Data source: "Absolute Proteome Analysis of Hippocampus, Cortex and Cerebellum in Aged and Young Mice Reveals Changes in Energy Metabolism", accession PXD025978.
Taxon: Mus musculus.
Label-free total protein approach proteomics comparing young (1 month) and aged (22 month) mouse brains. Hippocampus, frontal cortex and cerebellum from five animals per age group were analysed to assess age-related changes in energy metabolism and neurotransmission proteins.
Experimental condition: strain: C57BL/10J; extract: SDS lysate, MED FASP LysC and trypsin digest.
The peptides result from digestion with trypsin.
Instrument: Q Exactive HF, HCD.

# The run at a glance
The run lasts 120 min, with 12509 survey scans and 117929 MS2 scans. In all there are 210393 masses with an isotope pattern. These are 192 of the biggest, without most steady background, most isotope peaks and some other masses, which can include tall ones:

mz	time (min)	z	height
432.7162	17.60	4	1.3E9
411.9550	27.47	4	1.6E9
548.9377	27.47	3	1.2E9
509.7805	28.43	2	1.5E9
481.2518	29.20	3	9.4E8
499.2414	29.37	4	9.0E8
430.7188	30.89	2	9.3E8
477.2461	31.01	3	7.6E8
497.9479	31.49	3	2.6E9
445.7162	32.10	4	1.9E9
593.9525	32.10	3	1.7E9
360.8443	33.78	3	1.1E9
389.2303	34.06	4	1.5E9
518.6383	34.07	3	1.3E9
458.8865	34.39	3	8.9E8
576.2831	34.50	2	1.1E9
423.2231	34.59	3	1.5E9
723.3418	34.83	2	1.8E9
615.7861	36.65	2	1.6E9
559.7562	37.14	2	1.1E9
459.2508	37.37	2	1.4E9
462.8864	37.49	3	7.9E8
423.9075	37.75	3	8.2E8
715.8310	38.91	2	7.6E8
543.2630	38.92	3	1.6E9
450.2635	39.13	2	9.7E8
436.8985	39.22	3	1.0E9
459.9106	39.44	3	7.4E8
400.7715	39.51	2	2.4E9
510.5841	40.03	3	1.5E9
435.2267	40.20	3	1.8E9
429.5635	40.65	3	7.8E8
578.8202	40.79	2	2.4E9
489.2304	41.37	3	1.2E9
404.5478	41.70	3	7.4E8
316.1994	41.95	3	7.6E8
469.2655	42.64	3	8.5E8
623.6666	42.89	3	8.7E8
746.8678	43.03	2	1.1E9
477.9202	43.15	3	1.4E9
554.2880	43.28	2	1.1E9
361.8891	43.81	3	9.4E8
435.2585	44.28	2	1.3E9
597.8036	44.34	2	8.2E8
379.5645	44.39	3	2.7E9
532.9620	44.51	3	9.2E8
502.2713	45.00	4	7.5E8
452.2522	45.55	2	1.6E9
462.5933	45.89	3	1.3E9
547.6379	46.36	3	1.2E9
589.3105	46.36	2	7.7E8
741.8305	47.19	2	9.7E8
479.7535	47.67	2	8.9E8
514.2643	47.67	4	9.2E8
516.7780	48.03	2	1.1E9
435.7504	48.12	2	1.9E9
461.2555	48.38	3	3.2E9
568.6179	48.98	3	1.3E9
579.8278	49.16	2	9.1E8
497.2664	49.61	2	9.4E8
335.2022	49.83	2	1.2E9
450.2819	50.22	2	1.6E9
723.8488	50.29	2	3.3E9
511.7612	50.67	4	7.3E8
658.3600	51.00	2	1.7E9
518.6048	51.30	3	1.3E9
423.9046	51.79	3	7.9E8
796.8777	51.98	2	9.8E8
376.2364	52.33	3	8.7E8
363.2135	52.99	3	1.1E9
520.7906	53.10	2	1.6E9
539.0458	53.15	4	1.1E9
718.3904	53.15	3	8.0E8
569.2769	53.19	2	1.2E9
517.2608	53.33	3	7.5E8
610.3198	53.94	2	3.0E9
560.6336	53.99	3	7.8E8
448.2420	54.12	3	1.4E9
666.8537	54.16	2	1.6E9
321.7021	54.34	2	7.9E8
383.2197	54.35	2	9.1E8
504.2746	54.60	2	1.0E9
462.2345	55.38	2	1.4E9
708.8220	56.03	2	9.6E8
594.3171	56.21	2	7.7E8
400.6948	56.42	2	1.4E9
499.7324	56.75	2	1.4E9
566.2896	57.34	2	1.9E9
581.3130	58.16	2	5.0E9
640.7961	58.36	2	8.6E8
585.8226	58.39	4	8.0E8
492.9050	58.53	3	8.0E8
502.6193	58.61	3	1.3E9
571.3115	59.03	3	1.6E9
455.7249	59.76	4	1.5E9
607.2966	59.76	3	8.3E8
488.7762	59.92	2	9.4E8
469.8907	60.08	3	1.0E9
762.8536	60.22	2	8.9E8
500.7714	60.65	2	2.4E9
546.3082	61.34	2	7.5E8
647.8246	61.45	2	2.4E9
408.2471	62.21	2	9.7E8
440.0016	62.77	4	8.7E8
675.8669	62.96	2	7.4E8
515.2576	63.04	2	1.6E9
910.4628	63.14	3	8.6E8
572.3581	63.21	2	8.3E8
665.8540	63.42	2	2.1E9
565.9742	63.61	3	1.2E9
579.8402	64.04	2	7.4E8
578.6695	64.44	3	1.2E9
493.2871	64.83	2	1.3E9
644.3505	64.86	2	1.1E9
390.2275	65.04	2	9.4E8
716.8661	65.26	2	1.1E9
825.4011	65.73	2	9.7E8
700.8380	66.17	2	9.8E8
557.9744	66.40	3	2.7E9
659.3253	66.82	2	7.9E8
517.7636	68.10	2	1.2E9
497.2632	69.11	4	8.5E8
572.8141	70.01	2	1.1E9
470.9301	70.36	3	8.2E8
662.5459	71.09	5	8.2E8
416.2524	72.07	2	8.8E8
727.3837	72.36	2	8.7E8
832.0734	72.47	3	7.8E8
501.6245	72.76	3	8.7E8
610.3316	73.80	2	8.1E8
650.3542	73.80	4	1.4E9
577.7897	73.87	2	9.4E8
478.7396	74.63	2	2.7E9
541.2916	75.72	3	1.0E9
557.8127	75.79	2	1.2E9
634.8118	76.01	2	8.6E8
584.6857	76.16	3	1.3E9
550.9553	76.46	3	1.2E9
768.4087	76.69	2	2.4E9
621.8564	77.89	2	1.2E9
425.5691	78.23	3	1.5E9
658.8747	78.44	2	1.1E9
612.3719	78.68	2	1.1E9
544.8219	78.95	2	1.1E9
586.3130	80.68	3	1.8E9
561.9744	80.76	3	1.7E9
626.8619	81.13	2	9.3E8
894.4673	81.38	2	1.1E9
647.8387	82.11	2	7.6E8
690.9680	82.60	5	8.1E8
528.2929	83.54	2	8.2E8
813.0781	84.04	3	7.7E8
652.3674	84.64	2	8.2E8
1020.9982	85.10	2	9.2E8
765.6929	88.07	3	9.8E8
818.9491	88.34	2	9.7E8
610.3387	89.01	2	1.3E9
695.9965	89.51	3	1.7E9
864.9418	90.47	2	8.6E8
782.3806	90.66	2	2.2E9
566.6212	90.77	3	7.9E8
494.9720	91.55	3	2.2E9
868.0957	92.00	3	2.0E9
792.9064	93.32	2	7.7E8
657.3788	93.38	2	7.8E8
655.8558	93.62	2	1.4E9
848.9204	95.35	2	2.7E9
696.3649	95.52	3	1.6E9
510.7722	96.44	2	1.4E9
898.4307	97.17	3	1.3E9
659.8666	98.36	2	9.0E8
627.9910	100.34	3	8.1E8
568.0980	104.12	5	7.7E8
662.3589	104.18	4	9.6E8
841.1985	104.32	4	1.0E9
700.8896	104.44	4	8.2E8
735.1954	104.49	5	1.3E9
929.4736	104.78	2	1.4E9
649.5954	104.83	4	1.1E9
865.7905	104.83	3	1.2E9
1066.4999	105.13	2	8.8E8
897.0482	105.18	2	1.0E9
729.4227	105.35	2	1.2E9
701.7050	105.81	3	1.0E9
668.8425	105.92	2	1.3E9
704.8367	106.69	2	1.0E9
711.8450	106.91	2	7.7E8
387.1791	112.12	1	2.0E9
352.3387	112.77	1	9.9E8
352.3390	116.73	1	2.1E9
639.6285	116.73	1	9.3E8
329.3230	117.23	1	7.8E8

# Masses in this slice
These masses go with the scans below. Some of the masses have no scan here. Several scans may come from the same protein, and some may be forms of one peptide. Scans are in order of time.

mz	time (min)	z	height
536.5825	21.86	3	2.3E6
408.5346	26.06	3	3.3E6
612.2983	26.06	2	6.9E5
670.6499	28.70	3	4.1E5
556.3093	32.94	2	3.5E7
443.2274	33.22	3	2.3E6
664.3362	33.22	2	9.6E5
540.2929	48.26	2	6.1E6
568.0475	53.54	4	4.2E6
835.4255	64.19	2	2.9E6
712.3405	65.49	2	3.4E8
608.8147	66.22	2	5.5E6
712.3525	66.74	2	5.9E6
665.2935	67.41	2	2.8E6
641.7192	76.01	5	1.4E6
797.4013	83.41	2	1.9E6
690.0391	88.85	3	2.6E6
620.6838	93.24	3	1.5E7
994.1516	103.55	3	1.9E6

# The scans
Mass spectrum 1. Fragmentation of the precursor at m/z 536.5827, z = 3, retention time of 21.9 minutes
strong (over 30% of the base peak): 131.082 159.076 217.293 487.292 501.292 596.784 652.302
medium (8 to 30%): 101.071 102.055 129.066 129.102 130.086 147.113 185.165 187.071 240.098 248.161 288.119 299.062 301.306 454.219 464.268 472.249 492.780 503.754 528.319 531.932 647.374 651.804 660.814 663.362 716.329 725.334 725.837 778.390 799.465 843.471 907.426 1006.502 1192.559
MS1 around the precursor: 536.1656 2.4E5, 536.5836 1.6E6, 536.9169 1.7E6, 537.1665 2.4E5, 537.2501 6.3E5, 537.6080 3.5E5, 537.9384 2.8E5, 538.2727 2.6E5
Proposed peptide: SAEQGEVEN[Deamidated]GRCVTK - secure, 98%
Peak labels: 101.071: Imm-Q | 102.055: Imm-E | 129.102: y1-H2O | 130.086: y1-NH3 | 131.082: a2 | 147.113: y1 | 159.076: b2 | 187.071: int GE | 248.161: y2 | 288.119: b3 | 454.219: y8++ | 503.754: y9++ | 596.784: y11++ | 651.804: y12-H2O++ | 652.302: y12-NH3++ | 660.814: y12++ | 663.362: y6 | 716.329: y13-H2O++ | 725.334: y13++ | 725.837: y13++ M+1 | 778.390: y7 | 907.426: y8 | 1006.502: y9 | 1192.559: y11

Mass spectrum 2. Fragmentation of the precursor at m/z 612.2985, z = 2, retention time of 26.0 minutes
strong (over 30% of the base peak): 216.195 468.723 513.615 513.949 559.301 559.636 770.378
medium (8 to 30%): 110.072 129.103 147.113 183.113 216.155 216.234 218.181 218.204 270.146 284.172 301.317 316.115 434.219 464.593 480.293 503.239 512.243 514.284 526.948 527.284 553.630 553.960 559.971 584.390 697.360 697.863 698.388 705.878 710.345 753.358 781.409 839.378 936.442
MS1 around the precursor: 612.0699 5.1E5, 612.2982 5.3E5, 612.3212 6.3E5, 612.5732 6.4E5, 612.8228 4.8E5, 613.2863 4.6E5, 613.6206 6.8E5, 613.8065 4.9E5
Proposed peptide: LSSPEDDPVHK - secure, 99%
Peak labels: 110.072: Imm-H | 129.103: y1-H2O | 147.113: y1 | 183.113: b2-H2O | 270.146: b3-H2O | 284.172: y2 | 468.723: y8++ | 480.293: y4 | 503.239: y9-H2O++ | 512.243: y9++ | 710.345: y6 | 839.378: y7 | 936.442: y8

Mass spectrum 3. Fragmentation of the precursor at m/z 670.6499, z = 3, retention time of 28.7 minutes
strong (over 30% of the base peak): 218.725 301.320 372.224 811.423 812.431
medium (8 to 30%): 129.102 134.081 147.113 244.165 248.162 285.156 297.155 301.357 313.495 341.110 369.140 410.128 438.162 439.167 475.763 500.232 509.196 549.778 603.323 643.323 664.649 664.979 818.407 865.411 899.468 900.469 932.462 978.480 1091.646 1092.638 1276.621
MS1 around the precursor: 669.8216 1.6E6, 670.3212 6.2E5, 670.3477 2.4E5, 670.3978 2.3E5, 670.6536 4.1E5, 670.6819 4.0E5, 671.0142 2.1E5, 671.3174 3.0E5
Proposed peptide: not identified

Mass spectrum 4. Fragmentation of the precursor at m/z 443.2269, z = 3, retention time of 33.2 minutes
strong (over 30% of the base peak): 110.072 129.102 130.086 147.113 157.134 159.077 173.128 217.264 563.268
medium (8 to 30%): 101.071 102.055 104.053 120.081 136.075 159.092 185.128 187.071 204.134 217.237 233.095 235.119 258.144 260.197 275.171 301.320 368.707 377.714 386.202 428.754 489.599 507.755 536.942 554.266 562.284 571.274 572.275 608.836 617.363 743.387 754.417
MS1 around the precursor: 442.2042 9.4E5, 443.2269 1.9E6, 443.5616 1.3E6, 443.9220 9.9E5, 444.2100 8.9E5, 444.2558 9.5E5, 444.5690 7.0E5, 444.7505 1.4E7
Proposed peptide: ALEMEHTQQLK - secure, 99%
Peak labels: 101.071: Imm-Q | 102.055: Imm-E | 104.053: Imm-M | 110.072: Imm-H | 129.102: y1-H2O | 130.086: y1-NH3 | 147.113: y1 | 157.134: a2 | 185.128: b2 | 260.197: y2 | 368.707: y6-H2O++ | 377.714: y6++ | 507.755: y8++ | 563.268: y9-H2O++ | 572.275: y9++ | 617.363: y5 | 754.417: y6

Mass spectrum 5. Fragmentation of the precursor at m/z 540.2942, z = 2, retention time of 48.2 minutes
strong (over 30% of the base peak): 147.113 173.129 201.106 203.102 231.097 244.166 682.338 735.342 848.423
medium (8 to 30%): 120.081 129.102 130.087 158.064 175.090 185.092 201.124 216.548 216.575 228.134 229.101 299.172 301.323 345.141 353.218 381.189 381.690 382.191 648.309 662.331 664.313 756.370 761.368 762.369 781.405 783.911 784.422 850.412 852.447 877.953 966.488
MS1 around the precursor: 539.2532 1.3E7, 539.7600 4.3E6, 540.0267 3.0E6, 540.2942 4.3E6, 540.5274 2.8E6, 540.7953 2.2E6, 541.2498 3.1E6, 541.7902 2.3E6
Proposed peptide: INAVDYASVK - probable, 90%
Peak labels: 129.102: y1-H2O | 130.087: y1-NH3 | 147.113: y1 | 228.134: b2 | 299.172: b3 | 682.338: y6 | 781.405: y7 | 852.447: y8 | 966.488: y9

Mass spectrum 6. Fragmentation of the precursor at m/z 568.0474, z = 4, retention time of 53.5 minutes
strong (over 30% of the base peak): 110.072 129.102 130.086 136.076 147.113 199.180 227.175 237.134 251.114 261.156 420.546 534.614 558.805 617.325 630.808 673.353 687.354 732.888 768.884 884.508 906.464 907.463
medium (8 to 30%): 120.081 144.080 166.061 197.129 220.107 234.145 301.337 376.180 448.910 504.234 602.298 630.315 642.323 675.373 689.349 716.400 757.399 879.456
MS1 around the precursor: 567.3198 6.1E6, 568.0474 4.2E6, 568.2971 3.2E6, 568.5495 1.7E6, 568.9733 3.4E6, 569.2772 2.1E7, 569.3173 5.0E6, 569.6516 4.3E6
Proposed peptide: QIDNLRTNHQGIYVLQDNK - probable, 90%
Peak labels: 110.072: Imm-H | 129.102: y1-H2O | 130.086: y1-NH3 | 136.076: Imm-Y | 147.113: y1 | 261.156: y2 | 376.180: y3 | 602.298: b10-NH3++ | 617.325: y5 | 630.315: b11-H2O++ | 630.808: b11-NH3++ | 687.354: b12-NH3++ | 716.400: y6 | 768.884: b13-NH3++ | 879.456: y7

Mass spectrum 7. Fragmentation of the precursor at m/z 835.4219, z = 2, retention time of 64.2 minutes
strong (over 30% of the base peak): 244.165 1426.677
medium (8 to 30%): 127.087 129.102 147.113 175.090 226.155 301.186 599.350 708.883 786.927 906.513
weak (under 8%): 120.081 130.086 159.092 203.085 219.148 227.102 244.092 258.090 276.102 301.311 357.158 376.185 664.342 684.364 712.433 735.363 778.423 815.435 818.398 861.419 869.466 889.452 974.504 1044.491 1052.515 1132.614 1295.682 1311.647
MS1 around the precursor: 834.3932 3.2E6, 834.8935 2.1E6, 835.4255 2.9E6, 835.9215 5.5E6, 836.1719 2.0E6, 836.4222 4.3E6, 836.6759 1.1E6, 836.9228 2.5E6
Proposed peptide: GMSVYGLGRQVYDPK - probable, 90%
Peak labels: 129.102: y1-H2O | 130.086: y1-NH3 | 147.113: y1 | 226.155: y2-H2O | 244.165: y2 | 258.090: b3-H2O | 276.102: b3 | 357.158: b4-H2O | 1132.614: y10 | 1295.682: y11 | 1311.647: b12 | 1426.677: b13

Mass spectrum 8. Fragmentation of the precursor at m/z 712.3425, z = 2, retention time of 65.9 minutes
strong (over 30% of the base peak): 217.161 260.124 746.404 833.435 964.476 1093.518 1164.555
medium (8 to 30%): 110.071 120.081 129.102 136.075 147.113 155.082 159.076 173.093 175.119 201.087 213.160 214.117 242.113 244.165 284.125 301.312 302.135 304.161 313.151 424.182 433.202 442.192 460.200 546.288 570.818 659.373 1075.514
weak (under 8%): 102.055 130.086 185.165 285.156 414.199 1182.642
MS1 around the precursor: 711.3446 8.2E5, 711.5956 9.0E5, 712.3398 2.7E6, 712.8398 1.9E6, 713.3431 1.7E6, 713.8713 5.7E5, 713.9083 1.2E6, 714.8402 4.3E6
Proposed peptide: TGTAEMSSILEER - secure, 99%
Peak labels: 102.055: Imm-E | 155.082: int TA-H2O | 159.076: b2 | 173.093: int TA | 175.119: y1 | 201.087: int AE | 242.113: b3-H2O | 260.124: b3 | 284.125: int TAE-H2O | 302.135: int TAE | 304.161: y2 | 313.151: b4-H2O | 433.202: y3 | 442.192: b5-H2O | 460.200: b5 | 546.288: y4 | 659.373: y5 | 746.404: y6 | 833.435: y7 | 964.476: y8 | 1075.514: y9-H2O | 1093.518: y9 | 1164.555: y10

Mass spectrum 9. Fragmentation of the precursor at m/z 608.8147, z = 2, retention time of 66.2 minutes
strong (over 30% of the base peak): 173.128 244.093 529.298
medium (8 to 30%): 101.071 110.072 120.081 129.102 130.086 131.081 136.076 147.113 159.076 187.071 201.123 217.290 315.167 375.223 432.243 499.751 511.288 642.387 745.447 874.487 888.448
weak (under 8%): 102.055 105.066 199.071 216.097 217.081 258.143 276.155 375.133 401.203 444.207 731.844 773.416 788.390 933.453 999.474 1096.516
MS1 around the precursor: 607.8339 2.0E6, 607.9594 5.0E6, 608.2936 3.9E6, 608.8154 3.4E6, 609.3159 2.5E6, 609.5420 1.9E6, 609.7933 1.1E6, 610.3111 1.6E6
Proposed peptide: SLQDMLPPSTK - secure, 99%
Peak labels: 101.071: Imm-Q | 129.102: y1-H2O | 130.086: y1-NH3 | 147.113: y1 | 173.128: a2 | 201.123: b2 | 216.097: int QD-CO | 244.093: int QD | 375.133: int QDM | 432.243: y4 | 444.207: b4 | 499.751: y9-H2O++ | 511.288: y5-H2O | 529.298: y5 | 642.387: y6 | 773.416: y7 | 888.448: y8 | 999.474: y9-NH3

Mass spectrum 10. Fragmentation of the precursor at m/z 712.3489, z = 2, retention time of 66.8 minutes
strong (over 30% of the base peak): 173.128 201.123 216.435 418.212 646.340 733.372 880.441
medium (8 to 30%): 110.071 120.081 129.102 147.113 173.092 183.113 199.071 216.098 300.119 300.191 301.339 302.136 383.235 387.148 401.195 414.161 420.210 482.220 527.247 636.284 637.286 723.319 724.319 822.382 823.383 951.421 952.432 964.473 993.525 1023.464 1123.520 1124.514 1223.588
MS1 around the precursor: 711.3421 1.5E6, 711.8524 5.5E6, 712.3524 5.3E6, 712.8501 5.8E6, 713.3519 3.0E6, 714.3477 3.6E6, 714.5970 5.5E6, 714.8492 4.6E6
Proposed peptide: SIVTAEVSSMPACK via the M+1 peak - probable, 90%
Peak labels: 129.102: y1-H2O | 147.113: y1 | 173.128: a2 | 183.113: b2-H2O | 201.123: b2 | 300.191: b3 | 302.136: int TAE | 418.212: y4 | 636.284: y6 | 637.286: y6 M+1 | 723.319: y7 | 724.319: y7 M+1 | 822.382: y8 | 823.383: y8 M+1 | 951.421: y9 | 952.432: y9 M+1 | 1123.520: y11 | 1124.514: y11 M+1

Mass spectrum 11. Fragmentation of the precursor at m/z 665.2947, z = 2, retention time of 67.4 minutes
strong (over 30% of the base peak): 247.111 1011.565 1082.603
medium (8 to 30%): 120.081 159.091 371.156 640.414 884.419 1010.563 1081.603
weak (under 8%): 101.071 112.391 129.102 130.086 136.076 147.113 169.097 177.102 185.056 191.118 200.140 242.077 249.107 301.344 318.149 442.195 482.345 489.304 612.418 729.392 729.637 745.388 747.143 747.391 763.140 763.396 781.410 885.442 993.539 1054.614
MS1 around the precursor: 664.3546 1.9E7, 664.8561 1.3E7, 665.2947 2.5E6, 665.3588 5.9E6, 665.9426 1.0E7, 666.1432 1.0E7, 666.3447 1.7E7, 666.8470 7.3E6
Proposed peptide: DSGWCYEIQTK - probable, 90%
Peak labels: 101.071: Imm-Q | 129.102: y1-H2O | 130.086: y1-NH3 | 136.076: Imm-Y | 147.113: y1 | 159.091: Imm-W | 185.056: b2-H2O | 242.077: b3-H2O | 489.304: y4 | 763.396: y6-H2O | 781.410: y6 | 884.419: y7

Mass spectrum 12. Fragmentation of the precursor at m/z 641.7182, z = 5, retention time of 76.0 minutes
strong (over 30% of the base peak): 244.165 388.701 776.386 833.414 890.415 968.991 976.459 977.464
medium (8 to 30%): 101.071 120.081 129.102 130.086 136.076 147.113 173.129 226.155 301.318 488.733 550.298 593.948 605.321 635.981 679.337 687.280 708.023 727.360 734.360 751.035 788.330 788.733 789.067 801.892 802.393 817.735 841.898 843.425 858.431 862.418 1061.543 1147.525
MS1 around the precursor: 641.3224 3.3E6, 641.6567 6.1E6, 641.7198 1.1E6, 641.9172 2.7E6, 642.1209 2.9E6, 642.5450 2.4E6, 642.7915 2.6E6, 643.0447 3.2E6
Proposed peptide: DGGPHGFTQQPLRPNLVETSCPNIRMDPK - uncertain, 60%
Peak labels: 101.071: Imm-Q | 120.081: Imm-F | 129.102: y1-H2O | 130.086: y1-NH3 | 147.113: y1 | 226.155: y2-H2O | 244.165: y2 | 801.892: b15++ | 802.393: b15++ M+1 | 858.431: b16++
Likely co-fragmented peptide: YRWVEQNLGPEFVER, 3+, precursor 641.32. Ions: 550.298: y4 | 605.321: b4 | 679.337: y5 | 734.360: b5 | 833.414: y7 | 862.418: b6 | 976.459: b7

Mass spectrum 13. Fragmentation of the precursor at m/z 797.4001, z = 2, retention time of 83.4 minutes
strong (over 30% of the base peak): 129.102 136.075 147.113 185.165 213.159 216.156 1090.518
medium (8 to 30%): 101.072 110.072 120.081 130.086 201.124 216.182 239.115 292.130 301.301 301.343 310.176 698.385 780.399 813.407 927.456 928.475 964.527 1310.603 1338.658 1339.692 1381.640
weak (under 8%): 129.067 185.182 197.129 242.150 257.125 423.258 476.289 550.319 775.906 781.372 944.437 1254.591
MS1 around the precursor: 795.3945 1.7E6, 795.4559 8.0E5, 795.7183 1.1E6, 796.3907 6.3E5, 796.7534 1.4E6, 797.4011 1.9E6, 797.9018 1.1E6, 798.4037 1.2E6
Proposed peptide: LVAGYYNDFQIYK - secure, 99%
Peak labels: 101.072: Imm-Q | 120.081: Imm-F | 129.067: int AG | 129.102: y1-H2O | 130.086: y1-NH3 | 136.075: Imm-Y | 147.113: y1 | 185.165: a2 | 213.159: b2 | 242.150: int QI | 292.130: int AGY | 310.176: y2 | 423.258: y3 | 698.385: y5 | 813.407: y6 | 927.456: y7 | 1090.518: y8 | 1310.603: y10 | 1381.640: y11

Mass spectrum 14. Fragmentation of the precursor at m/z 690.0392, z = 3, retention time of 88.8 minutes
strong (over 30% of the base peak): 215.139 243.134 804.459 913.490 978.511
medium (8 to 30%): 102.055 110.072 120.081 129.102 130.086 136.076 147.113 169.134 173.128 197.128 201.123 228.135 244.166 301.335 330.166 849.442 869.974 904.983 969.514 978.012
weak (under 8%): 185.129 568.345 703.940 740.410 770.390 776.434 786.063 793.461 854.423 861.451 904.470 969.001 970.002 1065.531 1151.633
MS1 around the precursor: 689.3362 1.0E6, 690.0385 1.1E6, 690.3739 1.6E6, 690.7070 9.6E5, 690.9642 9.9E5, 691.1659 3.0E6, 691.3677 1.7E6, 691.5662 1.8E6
Proposed peptide: LESMGFRVGQGLIERFTK - probable, 90%
Peak labels: 102.055: Imm-E | 120.081: Imm-F | 129.102: y1-H2O | 130.086: y1-NH3 | 147.113: y1 | 215.139: a2 | 243.134: b2 | 330.166: b3 | 776.434: y6-NH3 | 793.461: y6 | 804.459: y14++ | 869.974: y15++ | 904.983: y16-NH3++ | 913.490: y16++ | 969.001: y17-H2O++ | 978.012: y17++ | 978.511: y17++ M+1

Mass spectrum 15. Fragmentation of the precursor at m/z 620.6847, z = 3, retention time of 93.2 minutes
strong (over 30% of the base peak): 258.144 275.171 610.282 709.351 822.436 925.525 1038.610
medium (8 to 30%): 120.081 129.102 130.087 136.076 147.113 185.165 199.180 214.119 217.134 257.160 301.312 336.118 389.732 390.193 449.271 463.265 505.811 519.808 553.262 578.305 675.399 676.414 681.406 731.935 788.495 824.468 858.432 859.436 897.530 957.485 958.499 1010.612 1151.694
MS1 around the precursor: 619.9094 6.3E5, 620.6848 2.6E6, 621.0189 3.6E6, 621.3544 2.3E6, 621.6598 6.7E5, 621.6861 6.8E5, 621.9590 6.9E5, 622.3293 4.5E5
Proposed peptide: VNPRLTPFILVGYDQK - secure, 99%
Peak labels: 120.081: Imm-F | 129.102: y1-H2O | 130.087: y1-NH3 | 136.076: Imm-Y | 147.113: y1 | 214.119: b2 | 257.160: y2-H2O | 258.144: y2-NH3 | 275.171: y2 | 336.118: int GYD | 389.732: b7++ | 463.265: b8++ | 519.808: b9++ | 553.262: y4 | 610.282: y5 | 681.406: b6 | 709.351: y6 | 822.436: y7 | 897.530: a8 | 925.525: b8 | 1010.612: a9 | 1038.610: b9 | 1151.694: b10

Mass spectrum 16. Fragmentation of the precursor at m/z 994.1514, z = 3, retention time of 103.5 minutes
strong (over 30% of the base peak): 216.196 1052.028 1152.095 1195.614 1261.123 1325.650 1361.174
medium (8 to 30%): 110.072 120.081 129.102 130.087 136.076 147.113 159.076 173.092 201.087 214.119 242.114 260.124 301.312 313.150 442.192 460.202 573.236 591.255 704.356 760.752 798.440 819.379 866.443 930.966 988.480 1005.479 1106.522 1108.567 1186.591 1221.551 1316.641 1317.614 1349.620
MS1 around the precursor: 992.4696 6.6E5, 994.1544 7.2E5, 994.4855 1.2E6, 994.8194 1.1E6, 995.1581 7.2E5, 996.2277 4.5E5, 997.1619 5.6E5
Compared with scan 8, the neutral mass is about 1556.76 Da heavier. The peaks in common include scan 8's b2, b3 and b5.
Proposed peptide: TGTAEMSSILEERILGADTSVDLEETGR - secure, 99%
Peak labels: 159.076: b2 | 173.092: int TA | 201.087: int AE | 242.114: b3-H2O | 260.124: b3 | 313.150: b4-H2O | 442.192: b5-H2O | 460.202: b5 | 573.236: b6-H2O | 591.255: b6 | 704.356: y6 | 819.379: y7 | 866.443: y16++ | 930.966: y17++ | 988.480: b19++ | 1005.479: y9 | 1052.028: y19++ | 1106.522: y10 | 1108.567: y20++ | 1152.095: y21++ | 1186.591: b23-H2O++ | 1195.614: b23++ | 1221.551: y11 | 1261.123: y23++ | 1316.641: y24-H2O++ | 1325.650: y24++ | 1349.620: y13 | 1361.174: y25++

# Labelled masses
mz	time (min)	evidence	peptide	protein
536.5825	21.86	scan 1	SAEQGEVEN[Deamidated]GRCVTK	Trappc6b
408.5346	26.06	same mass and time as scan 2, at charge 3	LSSPEDDPVHK	Dpp8
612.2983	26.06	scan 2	LSSPEDDPVHK	Dpp8
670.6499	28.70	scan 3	unlabelled	-
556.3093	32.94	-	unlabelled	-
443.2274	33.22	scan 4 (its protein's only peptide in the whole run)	ALEMEHTQQLK	Dtnbp1 (rests on one peptide)
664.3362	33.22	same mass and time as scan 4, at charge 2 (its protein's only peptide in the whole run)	ALEMEHTQQLK	Dtnbp1 (rests on one peptide)
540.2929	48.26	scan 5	INAVDYASVK	Abhd14b
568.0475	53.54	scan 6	QIDNLRTNHQGIYVLQDNK	Trappc6b
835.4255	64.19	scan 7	GMSVYGLGRQVYDPK	Cnn3
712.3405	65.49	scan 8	TGTAEMSSILEER	Atp5f1a
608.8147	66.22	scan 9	SLQDMLPPSTK	Ca4
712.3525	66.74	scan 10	SIVTAEVSSMPACK via the M+1 peak	Trappc6b
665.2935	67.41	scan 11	DSGWCYEIQTK	Ca4
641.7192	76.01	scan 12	DGGPHGFTQQPLRPNLVETSCPNIRMDPK (uncertain)	Dpp8, if the peptide is right
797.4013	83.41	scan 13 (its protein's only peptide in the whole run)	LVAGYYNDFQIYK	Mars2 (rests on one peptide)
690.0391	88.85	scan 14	LESMGFRVGQGLIERFTK	Trappc6b
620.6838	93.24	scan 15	VNPRLTPFILVGYDQK	Ca4
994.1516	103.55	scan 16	TGTAEMSSILEERILGADTSVDLEETGR	Atp5f1a

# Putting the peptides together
- Scans 1, 6, 10 and 14: 4 peptides of Trafficking protein particle complex subunit 6B (Trappc6b, Q9D289). These scans cover residues 21-53, 80-98 and 137-150 of its 158 residues.
- Scans 8 and 16: 2 peptides of ATP synthase F(1) complex subunit alpha, mitochondrial (Atp5f1a, Q03265). These scans cover residues 46-73 of its 553 residues.
- Scans 9, 11 and 15: 3 peptides of Carbonic anhydrase 4 (Ca4, Q64444). These scans cover residues 19-29, 62-77 and 196-206 of its 305 residues.